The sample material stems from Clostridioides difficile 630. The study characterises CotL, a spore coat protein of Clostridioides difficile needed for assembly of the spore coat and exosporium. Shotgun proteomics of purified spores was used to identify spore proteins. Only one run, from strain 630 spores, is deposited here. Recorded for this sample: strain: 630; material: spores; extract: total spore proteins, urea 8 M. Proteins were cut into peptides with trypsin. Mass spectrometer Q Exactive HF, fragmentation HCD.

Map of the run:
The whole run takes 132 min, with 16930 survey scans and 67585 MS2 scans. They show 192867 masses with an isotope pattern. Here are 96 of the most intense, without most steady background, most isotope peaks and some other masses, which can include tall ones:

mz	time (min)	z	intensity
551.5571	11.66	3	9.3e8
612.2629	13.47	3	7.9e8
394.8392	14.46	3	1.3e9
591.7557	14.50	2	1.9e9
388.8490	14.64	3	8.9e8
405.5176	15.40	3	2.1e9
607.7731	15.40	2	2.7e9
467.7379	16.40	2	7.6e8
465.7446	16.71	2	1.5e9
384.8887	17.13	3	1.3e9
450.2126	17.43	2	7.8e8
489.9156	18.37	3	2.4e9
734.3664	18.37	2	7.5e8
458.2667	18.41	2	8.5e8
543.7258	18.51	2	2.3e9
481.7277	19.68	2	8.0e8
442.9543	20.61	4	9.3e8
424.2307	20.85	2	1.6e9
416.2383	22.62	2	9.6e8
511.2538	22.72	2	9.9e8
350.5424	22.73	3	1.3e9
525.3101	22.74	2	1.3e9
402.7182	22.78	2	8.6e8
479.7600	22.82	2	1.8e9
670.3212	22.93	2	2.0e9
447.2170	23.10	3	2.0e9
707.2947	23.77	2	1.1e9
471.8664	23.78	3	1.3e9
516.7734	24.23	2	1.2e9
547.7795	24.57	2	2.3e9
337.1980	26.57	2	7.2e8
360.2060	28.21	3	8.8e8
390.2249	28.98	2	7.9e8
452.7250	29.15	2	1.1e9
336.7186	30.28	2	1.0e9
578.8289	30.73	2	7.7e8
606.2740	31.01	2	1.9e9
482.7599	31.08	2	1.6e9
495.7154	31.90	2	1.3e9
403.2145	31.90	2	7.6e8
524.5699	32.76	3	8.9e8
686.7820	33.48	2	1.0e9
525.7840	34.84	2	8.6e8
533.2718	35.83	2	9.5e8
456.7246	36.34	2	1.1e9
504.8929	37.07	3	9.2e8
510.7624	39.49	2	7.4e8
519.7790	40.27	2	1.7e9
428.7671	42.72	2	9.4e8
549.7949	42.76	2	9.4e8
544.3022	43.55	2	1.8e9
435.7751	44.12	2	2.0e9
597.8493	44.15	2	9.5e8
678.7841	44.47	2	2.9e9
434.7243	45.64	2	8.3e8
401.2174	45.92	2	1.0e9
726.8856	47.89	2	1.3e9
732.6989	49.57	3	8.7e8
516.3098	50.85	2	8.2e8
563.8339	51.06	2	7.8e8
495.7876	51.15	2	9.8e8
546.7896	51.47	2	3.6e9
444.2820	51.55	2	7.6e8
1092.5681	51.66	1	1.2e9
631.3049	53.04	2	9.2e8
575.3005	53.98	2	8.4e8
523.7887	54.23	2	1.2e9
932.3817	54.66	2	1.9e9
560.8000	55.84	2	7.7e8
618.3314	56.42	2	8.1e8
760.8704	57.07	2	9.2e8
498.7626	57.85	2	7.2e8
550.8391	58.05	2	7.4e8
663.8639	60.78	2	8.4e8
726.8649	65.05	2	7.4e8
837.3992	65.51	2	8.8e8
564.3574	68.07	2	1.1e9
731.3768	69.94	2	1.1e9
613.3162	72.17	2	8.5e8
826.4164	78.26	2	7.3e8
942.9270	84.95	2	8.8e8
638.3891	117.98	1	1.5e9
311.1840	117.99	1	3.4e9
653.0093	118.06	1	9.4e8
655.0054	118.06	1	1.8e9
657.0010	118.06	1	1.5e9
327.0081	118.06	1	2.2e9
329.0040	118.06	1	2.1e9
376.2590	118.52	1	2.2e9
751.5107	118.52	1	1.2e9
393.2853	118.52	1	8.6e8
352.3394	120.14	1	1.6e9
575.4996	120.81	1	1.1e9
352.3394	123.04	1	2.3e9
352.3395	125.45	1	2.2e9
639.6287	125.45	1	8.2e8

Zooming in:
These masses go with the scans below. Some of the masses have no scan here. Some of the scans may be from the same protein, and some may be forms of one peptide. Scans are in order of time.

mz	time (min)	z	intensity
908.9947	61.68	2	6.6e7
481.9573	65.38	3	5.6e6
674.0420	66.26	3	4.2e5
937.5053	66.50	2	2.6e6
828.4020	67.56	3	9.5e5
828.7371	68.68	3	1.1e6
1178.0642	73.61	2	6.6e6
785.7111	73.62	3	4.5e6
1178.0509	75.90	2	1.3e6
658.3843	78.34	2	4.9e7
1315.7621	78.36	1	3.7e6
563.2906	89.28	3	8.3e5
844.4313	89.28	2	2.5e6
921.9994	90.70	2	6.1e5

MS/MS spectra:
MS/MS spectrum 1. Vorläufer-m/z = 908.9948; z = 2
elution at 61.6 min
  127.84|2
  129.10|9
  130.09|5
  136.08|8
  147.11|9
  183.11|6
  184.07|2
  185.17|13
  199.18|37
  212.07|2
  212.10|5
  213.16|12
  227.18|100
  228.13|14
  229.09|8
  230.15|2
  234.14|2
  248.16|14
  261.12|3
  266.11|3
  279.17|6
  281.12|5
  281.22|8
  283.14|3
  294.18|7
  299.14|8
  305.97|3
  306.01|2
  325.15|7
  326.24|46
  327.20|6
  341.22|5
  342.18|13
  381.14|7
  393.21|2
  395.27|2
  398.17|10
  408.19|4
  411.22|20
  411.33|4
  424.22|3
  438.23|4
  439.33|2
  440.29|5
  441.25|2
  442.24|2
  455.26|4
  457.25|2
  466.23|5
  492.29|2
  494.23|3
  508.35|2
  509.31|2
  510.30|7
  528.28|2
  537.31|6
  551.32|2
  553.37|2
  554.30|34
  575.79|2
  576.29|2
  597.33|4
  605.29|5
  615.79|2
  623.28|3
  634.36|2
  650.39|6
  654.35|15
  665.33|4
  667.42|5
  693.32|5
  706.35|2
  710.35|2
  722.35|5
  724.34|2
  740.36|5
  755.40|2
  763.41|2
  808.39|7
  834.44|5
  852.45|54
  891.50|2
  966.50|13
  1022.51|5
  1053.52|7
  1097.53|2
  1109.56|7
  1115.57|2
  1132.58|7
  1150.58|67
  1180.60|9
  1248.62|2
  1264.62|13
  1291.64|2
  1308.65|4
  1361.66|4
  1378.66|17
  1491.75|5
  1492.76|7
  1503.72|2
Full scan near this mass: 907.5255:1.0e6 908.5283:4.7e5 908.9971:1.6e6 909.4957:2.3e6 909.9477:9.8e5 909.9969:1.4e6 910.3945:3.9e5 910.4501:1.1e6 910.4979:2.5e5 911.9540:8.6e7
Ion assignments:
y1: 147.11
y2: 248.16
y3: 411.22
y4: 510.30
y5: 597.33
y6: 654.35
y7: 755.40
y8: 852.45
y9: 966.50
y10: 1053.52
y11: 1150.58
y11++: 575.79
y12: 1264.62
y13: 1378.66
y14: 1491.75
b2: 227.18
b3: 326.24
b4: 439.33
b5: 553.37
b6: 667.42
y1-H2O: 129.10
y1-NH3: 130.09
y2-H2O: 230.15
y3-H2O: 393.21
y4-H2O: 492.29
y8-H2O: 834.44
y11-H2O: 1132.58
b6-NH3: 650.39
a2: 199.18
a4: 411.33
LV-CO internal: 185.17
NP internal: 212.10
LV internal: 213.16
IN internal: 228.13
NN internal: 229.09
NPS-H2O internal: 281.12
NPS internal: 299.14
VIN internal: 327.20
INN internal: 342.18
LVIN internal: 440.29
VINN internal: 441.25
Y immonium: 136.08
y11++ 13C: 576.29
y14 13C: 1492.76
ID: ILVINNPSNPTGSVYTK
Confidence: confident, 99%
Other contenders: -
Protein: Aminotransferase (aspC, Q18CJ7)

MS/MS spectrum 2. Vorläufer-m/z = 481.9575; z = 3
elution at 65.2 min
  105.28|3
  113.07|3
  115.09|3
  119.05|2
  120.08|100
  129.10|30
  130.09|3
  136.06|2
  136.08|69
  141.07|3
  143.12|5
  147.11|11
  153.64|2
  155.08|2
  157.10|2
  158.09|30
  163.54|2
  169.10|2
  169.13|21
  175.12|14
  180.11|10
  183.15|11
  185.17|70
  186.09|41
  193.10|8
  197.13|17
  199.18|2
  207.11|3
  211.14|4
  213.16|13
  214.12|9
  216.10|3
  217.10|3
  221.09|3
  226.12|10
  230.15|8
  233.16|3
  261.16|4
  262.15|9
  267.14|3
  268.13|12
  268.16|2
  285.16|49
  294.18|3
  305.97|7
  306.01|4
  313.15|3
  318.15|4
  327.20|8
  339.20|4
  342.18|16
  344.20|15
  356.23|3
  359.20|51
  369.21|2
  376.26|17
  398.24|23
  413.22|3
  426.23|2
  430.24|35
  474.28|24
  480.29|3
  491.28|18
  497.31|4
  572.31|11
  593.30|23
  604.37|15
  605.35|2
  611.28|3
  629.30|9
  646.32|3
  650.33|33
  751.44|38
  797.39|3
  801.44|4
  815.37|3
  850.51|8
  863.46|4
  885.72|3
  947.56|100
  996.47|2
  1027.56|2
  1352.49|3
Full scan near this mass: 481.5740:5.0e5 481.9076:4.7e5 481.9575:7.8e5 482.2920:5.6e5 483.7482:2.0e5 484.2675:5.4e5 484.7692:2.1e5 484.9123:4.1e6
Ion assignments:
y1: 147.11
y3: 376.26
y4: 491.28
y5: 604.37
y6: 751.44
y7: 850.51
y8: 947.56
y8++: 474.28
b2: 213.16
b3: 327.20
b4: 398.24
b5: 497.31
y1-H2O: 129.10
y1-NH3: 130.09
b5-NH3: 480.29
a2: 185.17
NA-CO internal: 158.09
VP-CO internal: 169.13
NA internal: 186.09
VP internal: 197.13
VN internal: 214.12
TK internal: 230.15
FI-CO internal: 233.16
FI internal: 261.16
AVP internal: 268.16
VNA internal: 285.16
PVF internal: 344.20
PVFID internal: 572.31
F immonium: 120.08
ID: LVNAVPVFIDTKK
Confidence: confident, 99%
Other contenders: -
Protein: Aminotransferase (aspC, Q18CJ7)
Looks chimeric with: YGPLTNFGYAPSR, charge 3, m/z 481.57; its peaks: y1 175.12, b2 221.09, y2 262.15, b3 318.15, y3 359.20, y4 430.24, y5 593.30, b6 646.32, y6 650.33, y7 797.39

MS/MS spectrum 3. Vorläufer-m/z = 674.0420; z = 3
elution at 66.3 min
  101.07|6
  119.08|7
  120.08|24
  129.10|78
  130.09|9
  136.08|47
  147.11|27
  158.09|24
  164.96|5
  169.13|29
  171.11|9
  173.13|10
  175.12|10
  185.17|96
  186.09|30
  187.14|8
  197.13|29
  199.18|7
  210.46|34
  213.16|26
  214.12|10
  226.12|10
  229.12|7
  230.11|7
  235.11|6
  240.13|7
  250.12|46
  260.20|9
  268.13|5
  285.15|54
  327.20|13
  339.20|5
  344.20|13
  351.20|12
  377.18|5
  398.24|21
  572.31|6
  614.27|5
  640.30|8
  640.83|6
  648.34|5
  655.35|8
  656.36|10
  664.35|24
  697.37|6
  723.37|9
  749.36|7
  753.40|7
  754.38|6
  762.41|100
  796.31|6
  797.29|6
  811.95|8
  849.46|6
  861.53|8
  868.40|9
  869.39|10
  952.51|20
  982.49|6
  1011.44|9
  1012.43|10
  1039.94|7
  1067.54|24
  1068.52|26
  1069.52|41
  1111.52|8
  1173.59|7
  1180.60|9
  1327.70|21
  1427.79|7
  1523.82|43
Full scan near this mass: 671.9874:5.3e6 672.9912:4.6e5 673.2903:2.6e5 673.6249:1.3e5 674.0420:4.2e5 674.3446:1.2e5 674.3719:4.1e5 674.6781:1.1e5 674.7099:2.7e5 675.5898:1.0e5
Against scan 2, the neutral mass is about 576.25 Da heavier. Recurring here: scan 2's b2, b3, b4 and y1. Shifted by that mass, divided by the ion's charge: that scan's y3 to 952.51 (y8 here), y4 to 1067.54 (y9 here), y6 to 1327.70 (y11 here), y8 to 1523.82 (y13 here), y8++ to 762.41 (y13++ here).
Ion assignments:
y1: 147.11
y3: 351.20
y6: 723.37
y8: 952.51
y9: 1067.54
y11: 1327.70
y11++: 664.35
y13: 1523.82
y13++: 762.41
y14++: 811.95
b2: 213.16
b3: 327.20
b4: 398.24
y1-H2O: 129.10
y1-NH3: 130.09
y11-H2O++: 655.35
y13-H2O++: 753.40
a2: 185.17
NA-CO internal: 158.09
VP-CO internal: 169.13
AV internal: 171.11
NA internal: 186.09
VP internal: 197.13
VN internal: 214.12
ID internal: 229.12
VNA internal: 285.15
PVF internal: 344.20
PVFID internal: 572.31
F immonium: 120.08
ID: LVNAVPVFIDTKKEN[+0.9840]GFK
Confidence: probable, 90%
Other contenders: -
Protein: Aminotransferase (aspC, Q18CJ7)

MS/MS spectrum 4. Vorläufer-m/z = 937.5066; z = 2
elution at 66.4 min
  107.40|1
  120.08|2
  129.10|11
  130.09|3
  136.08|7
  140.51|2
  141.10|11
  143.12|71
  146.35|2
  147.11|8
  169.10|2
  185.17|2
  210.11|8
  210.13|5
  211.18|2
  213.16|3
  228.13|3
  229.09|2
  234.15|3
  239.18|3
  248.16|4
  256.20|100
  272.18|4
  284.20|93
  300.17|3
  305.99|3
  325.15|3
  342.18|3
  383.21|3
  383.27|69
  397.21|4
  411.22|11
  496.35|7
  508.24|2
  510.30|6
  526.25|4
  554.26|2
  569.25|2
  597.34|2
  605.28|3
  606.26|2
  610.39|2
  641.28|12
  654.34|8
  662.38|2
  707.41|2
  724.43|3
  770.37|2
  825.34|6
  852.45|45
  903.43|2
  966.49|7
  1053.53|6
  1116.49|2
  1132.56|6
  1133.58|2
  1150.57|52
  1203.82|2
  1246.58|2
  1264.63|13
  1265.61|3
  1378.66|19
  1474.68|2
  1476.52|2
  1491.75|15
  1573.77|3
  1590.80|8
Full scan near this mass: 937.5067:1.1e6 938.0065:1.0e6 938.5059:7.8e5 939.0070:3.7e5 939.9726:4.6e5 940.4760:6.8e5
Relative to scan 1, this peptide measures about 57.02 Da heavier. Shared peaks include scan 1's y6, y8, y9, y10, y11, y12, y13 and y14. Moved by the same mass: scan 1's b2 to 284.20, b3 to 383.27, b4 to 496.35, b5 to 610.39, b6 to 724.43.
Ion assignments:
y1: 147.11
y2: 248.16
y3: 411.22
y4: 510.30
y6: 654.34
y8: 852.45
y9: 966.49
y10: 1053.53
y11: 1150.57
y12: 1264.63
y13: 1378.66
y14: 1491.75
y15: 1590.80
b2: 284.20
b3: 383.27
b4: 496.35
b5: 610.39
b6: 724.43
y1-H2O: 129.10
y1-NH3: 130.09
y11-H2O: 1132.56
y15-NH3: 1573.77
b6-NH3: 707.41
a1: 143.12
a2: 256.20
LV-CO internal: 185.17
LV internal: 213.16
IN internal: 228.13
NN internal: 229.09
INN internal: 342.18
PSNPTG internal: 554.26
Y immonium: 136.08
ID: [+57.0215]-ILVINNPSNPTGSVYTK
Confidence: likely, 65%
Other contenders: -
Protein: Aminotransferase (aspC, Q18CJ7), if the peptide is right

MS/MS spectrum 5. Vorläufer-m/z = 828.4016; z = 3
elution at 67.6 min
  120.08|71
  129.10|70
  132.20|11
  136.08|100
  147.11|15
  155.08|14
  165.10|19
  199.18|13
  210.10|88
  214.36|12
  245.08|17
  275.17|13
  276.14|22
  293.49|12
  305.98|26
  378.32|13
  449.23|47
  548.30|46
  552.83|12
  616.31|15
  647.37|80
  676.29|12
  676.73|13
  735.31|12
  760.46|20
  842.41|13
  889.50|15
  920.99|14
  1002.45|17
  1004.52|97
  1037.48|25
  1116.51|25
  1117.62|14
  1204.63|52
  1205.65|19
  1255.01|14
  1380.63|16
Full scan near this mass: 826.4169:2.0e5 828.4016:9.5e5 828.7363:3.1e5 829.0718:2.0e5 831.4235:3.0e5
Ion assignments:
y1: 147.11
y3: 275.17
y5: 449.23
y6: 548.30
y7: 647.37
y8: 760.46
y9: 889.50
y10: 1004.52
y11: 1117.62
y12: 1204.63
b7: 842.41
b8: 1002.45
b9: 1116.51
y1-H2O: 129.10
DE internal: 245.08
Y immonium: 136.08
ID: KLIEENN[+0.9840]C[+57.0215]NYSIDEIVVSSGAK
Confidence: possible, 55%
Other contenders: KLIEEN[+0.9840]NC[+57.0215]NYSIDEIVVSSGAK (possible, 40%)
Protein: Aminotransferase (aspC, Q18CJ7)

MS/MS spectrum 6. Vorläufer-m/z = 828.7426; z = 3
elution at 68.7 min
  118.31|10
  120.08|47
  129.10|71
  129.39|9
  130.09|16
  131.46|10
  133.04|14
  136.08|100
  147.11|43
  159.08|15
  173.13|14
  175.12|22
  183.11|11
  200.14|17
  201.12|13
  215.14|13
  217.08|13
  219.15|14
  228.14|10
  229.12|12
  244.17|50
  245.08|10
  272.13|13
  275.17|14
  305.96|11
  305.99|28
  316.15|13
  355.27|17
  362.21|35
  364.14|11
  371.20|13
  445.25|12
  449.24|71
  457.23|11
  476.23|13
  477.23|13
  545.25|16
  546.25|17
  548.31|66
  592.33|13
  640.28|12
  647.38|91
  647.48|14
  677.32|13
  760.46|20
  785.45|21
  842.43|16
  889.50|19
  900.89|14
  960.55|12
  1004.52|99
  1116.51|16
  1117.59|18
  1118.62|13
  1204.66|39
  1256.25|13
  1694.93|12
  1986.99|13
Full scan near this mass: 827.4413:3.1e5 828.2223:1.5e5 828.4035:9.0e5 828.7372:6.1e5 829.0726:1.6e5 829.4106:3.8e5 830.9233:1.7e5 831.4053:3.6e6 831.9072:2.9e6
Ion assignments:
y1: 147.11
y3: 275.17
y4: 362.21
y5: 449.24
y6: 548.31
y7: 647.38
y8: 760.46
y9: 889.50
y9++: 445.25
y10: 1004.52
y11: 1117.59
y12: 1204.66
b3: 355.27
b7: 842.43
b9: 1116.51
b10++: 640.28
y1-H2O: 129.10
y1-NH3: 130.09
y2-H2O: 200.14
y2-NH3: 201.12
DE-CO internal: 217.08
ID internal: 229.12
DE internal: 245.08
SID internal: 316.15
DEIV internal: 457.23
C(cam) immonium: 133.04
Y immonium: 136.08
ID: KLIEENN[+0.9840]C[+57.0215]NYSIDEIVVSSGAK isolated at M+1
Confidence: possible, 50%
Other contenders: KLIEEN[+0.9840]NC[+57.0215]NYSIDEIVVSSGAK isolated at M+1 (unlikely, 35%)
Protein: Aminotransferase (aspC, Q18CJ7)

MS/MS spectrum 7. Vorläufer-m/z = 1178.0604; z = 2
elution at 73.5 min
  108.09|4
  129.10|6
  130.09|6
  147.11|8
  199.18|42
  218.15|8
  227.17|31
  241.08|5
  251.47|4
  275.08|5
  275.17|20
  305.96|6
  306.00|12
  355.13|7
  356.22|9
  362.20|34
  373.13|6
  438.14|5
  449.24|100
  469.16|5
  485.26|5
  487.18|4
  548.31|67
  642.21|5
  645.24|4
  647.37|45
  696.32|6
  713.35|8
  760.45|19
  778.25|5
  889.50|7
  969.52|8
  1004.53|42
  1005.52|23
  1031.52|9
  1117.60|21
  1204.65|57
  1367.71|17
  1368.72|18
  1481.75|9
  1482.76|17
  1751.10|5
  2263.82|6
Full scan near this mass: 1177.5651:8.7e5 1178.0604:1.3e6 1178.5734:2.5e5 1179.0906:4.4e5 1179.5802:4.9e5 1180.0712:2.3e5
Ion assignments:
y1: 147.11
y2: 218.15
y3: 275.17
y4: 362.20
y5: 449.24
y6: 548.31
y7: 647.37
y8: 760.45
y9: 889.50
y10: 1004.53
y11: 1117.60
y12: 1204.65
y13: 1367.71
y14: 1481.75
b2: 227.17
b3: 356.22
b4: 485.26
b6: 713.35
y1-H2O: 129.10
y1-NH3: 130.09
b6-NH3: 696.32
a2: 199.18
NC[+57.0215] internal: 275.08
EEN-H2O internal: 355.13
EEN internal: 373.13
C[+57.0215]NY internal: 438.14
EENN internal: 487.18
y13 13C: 1368.72
y14 13C: 1482.76
ID: LIEENNC[+57.0215]NYSIDEIVVSSGAK isolated at M+1
Confidence: confident, 98%
Other contenders: -
Protein: Aminotransferase (aspC, Q18CJ7)

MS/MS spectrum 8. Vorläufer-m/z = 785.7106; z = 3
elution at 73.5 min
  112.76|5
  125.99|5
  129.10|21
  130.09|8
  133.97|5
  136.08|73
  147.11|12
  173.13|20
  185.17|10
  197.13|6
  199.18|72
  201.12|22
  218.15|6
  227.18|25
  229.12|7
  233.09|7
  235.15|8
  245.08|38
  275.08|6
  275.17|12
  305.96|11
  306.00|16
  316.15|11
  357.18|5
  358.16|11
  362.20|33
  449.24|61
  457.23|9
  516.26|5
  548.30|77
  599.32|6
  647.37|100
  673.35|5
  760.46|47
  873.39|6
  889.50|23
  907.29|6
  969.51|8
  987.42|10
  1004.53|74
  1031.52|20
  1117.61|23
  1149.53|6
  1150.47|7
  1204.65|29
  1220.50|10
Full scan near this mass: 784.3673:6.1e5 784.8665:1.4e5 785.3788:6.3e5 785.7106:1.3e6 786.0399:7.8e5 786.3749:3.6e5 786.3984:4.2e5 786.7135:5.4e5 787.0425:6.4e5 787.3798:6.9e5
Ion assignments:
y1: 147.11
y2: 218.15
y3: 275.17
y4: 362.20
y5: 449.24
y6: 548.30
y7: 647.37
y8: 760.46
y9: 889.50
y10: 1004.53
y11: 1117.61
y12: 1204.65
b2: 227.18
b7: 873.39
b8: 987.42
y1-H2O: 129.10
y1-NH3: 130.09
y2-NH3: 201.12
b10-NH3: 1220.50
a2: 199.18
ID internal: 229.12
DE internal: 245.08
NC[+57.0215] internal: 275.08
SID internal: 316.15
IDE internal: 358.16
DEIV internal: 457.23
Y immonium: 136.08
ID: LIEENNC[+57.0215]NYSIDEIVVSSGAK isolated at M+1
Confidence: confident, 98%
Other contenders: -
Protein: Aminotransferase (aspC, Q18CJ7)

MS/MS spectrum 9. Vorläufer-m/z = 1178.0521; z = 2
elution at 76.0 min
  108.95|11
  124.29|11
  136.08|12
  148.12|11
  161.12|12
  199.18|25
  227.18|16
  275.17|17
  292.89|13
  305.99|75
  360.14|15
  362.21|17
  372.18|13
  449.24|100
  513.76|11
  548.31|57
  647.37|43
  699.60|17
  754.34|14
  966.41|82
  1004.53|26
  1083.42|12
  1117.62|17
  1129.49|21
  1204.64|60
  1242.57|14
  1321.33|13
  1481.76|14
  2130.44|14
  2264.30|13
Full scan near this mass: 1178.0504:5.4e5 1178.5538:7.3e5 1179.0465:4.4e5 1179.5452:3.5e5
Ion assignments:
y3: 275.17
y4: 362.21
y5: 449.24
y6: 548.31
y7: 647.37
y10: 1004.53
y11: 1117.62
y12: 1204.64
y14: 1481.76
b2: 227.18
a2: 199.18
IEE internal: 372.18
Y immonium: 136.08
ID: LIEEN[+0.9840]NC[+57.0215]NYSIDEIVVSSGAK
Confidence: possible, 50%
Other contenders: LIEENN[+0.9840]C[+57.0215]NYSIDEIVVSSGAK (unlikely, 35%)
Protein: Aminotransferase (aspC, Q18CJ7)

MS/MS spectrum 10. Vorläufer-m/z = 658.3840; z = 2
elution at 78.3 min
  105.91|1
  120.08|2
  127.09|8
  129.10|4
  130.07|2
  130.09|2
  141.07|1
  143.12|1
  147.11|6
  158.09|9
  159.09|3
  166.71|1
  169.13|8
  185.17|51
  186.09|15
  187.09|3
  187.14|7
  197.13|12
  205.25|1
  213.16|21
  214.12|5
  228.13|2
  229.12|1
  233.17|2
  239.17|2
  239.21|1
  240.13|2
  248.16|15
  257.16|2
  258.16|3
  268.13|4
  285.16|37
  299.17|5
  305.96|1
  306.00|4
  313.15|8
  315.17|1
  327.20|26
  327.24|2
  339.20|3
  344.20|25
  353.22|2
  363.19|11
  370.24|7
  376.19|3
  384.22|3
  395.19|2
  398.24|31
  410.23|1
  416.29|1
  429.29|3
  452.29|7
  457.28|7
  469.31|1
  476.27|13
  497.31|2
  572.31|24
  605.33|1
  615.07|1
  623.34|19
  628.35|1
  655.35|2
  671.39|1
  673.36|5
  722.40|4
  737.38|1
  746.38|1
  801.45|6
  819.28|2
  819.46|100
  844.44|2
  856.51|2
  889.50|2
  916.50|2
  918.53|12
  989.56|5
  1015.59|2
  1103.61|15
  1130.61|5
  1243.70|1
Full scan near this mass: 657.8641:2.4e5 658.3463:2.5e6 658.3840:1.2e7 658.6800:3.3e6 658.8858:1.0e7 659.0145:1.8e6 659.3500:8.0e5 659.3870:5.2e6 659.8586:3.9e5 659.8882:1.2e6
Against scan 2, the neutral mass is about 128.10 Da lighter. Recurring here: that scan's b2, b3, b4, b5 and y1. Moved by the same mass: scan 2's y3 to 248.16 (y2 here), y4 to 363.19 (y3 here), y5 to 476.27 (y4 here), y6 to 623.34 (y5 here), y7 to 722.40 (y6 here).
Ion assignments:
y1: 147.11
y2: 248.16
y3: 363.19
y4: 476.27
y5: 623.34
y6: 722.40
y7: 819.46
y7++: 410.23
y8: 918.53
y10: 1103.61
b2: 213.16
b3: 327.20
b4: 398.24
b5: 497.31
y1-H2O: 129.10
y1-NH3: 130.09
y5-H2O: 605.33
y7-H2O: 801.45
a2: 185.17
a4: 370.24
a5: 469.31
NA-CO internal: 158.09
VP-CO internal: 169.13
NA internal: 186.09
VP internal: 197.13
VN internal: 214.12
ID internal: 229.12
VNA internal: 285.16
PVF internal: 344.20
FID internal: 376.19
VNAV internal: 384.22
PVFI internal: 457.28
PVFID internal: 572.31
PVFIDT internal: 673.36
F immonium: 120.08
ID: LVNAVPVFIDTK
Confidence: confident, 99%
Other contenders: -
Protein: Aminotransferase (aspC, Q18CJ7)

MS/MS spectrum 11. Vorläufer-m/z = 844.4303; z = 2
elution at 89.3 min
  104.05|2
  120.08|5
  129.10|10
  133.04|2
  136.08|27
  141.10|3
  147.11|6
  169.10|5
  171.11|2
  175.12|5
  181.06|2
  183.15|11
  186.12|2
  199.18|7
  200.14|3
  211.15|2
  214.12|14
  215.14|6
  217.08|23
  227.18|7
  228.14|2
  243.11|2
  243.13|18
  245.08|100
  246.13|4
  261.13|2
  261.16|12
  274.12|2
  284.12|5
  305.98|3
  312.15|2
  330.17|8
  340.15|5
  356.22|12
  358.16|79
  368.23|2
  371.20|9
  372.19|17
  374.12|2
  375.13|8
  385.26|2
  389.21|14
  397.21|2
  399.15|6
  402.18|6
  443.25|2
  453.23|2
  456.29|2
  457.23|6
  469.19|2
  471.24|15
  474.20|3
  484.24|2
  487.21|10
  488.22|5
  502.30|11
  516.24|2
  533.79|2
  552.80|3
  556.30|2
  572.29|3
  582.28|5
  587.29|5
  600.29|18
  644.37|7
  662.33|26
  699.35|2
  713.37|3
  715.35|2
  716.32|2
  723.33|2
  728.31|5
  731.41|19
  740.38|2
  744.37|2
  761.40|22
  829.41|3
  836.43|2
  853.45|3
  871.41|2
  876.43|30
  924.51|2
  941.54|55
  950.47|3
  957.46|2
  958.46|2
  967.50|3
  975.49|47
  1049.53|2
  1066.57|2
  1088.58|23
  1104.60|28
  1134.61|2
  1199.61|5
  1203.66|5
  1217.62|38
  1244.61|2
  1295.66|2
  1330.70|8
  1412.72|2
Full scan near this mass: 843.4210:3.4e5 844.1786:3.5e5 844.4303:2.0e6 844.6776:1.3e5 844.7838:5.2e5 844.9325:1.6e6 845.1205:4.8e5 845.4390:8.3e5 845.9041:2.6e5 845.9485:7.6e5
Ion assignments:
y1: 147.11
y2: 261.16
y3: 389.21
y4: 502.30
y5: 662.33
y6: 761.40
y7: 876.43
y8: 975.49
y9: 1088.58
y10: 1217.62
y11: 1330.70
b2: 245.08
b3: 358.16
b4: 471.24
b5: 600.29
b6: 713.37
y1-H2O: 129.10
y3-H2O: 371.20
y3-NH3: 372.19
y6-NH3: 744.37
y8-NH3: 958.46
y10-H2O: 1199.61
b3-H2O: 340.15
b4-H2O: 453.23
a2: 217.08
a3: 330.17
a4: 443.25
a5: 572.29
LI-CO internal: 199.18
EL-CO internal: 215.14
LI internal: 227.18
QN internal: 243.11
EL internal: 243.13
C[+57.0215]I-CO internal: 246.13
C[+57.0215]I internal: 274.12
ELI internal: 356.22
DVC[+57.0215] internal: 375.13
C[+57.0215]IQ internal: 402.18
EIVD internal: 457.23
VDVC[+57.0215] internal: 474.20
DVC[+57.0215]I internal: 488.22
C(cam) immonium: 133.04
ID: DELIEIVDVC[+57.0215]IQNK
Confidence: confident, 99%
Other contenders: -
Protein: Aminotransferase (aspC, Q18CJ7)

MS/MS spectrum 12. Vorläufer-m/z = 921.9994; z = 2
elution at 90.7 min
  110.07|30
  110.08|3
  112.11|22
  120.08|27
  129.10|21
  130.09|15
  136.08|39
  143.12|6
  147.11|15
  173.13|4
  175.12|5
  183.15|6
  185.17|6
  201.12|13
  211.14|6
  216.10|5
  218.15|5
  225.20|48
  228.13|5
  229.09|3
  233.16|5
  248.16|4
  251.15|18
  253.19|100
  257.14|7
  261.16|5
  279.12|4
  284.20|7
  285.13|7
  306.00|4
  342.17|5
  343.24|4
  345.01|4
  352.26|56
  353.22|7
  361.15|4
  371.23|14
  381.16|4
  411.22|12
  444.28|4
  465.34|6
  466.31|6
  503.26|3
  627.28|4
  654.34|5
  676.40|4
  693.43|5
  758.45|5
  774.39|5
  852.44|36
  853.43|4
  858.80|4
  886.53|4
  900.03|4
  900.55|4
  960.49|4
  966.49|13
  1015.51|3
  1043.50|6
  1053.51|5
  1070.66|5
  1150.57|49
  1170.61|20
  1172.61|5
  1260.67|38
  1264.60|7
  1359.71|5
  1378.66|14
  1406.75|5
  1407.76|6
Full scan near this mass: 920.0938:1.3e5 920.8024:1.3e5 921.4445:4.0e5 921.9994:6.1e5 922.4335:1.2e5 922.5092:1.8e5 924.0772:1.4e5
Compared with scan 1, this peptide measures about 26.01 Da heavier. Recurring here: scan 1's y3, y6, y8, y9, y10, y11, y12 and y13. Shifted by that mass: that scan's b2 to 253.19, b3 to 352.26, b4 to 465.34, b6 to 693.43.
Ion assignments:
y1: 147.11
y2: 248.16
y3: 411.22
y6: 654.34
y8: 852.44
y9: 966.49
y10: 1053.51
y11: 1150.57
y12: 1264.60
y13: 1378.66
b2: 253.19
b3: 352.26
b4: 465.34
b6: 693.43
y1-H2O: 129.10
y1-NH3: 130.09
b6-NH3: 676.40
a1: 112.11
a2: 225.20
IN internal: 228.13
NN internal: 229.09
INN internal: 342.17
Y immonium: 136.08
ID: [+26.0157]-ILVINNPSNPTGSVYTK
Confidence: probable, 85%
Other contenders: -
Protein: Aminotransferase (aspC, Q18CJ7)

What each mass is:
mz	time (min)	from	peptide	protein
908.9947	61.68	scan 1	ILVINNPSNPTGSVYTK	aspC
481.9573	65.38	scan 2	LVNAVPVFIDTKK	aspC
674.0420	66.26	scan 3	LVNAVPVFIDTKKEN[+0.9840]GFK	aspC
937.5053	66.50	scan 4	[+57.0215]-ILVINNPSNPTGSVYTK (uncertain)	aspC, if the peptide is right
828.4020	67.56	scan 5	KLIEENN[+0.9840]C[+57.0215]NYSIDEIVVSSGAK (site uncertain)	aspC
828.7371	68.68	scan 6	KLIEENN[+0.9840]C[+57.0215]NYSIDEIVVSSGAK isolated at M+1 (uncertain)	aspC
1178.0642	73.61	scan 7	LIEENNC[+57.0215]NYSIDEIVVSSGAK isolated at M+1	aspC
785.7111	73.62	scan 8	LIEENNC[+57.0215]NYSIDEIVVSSGAK isolated at M+1	aspC
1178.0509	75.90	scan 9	LIEEN[+0.9840]NC[+57.0215]NYSIDEIVVSSGAK (uncertain)	aspC
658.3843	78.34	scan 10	LVNAVPVFIDTK	aspC
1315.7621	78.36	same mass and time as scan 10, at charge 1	LVNAVPVFIDTK	aspC
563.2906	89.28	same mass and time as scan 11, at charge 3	DELIEIVDVC[+57.0215]IQNK	aspC
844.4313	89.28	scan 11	DELIEIVDVC[+57.0215]IQNK	aspC
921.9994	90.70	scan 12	[+26.0157]-ILVINNPSNPTGSVYTK	aspC

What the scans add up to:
- Scans 1, 2, 3, 5, 6, 7, 8, 9, 10, 11 and 12: 7 peptides of Aminotransferase (aspC, Q18CJ7). These scans cover residues 78-99, 132-149 and 165-195 of its 394 residues. Scan 4 may belong here too.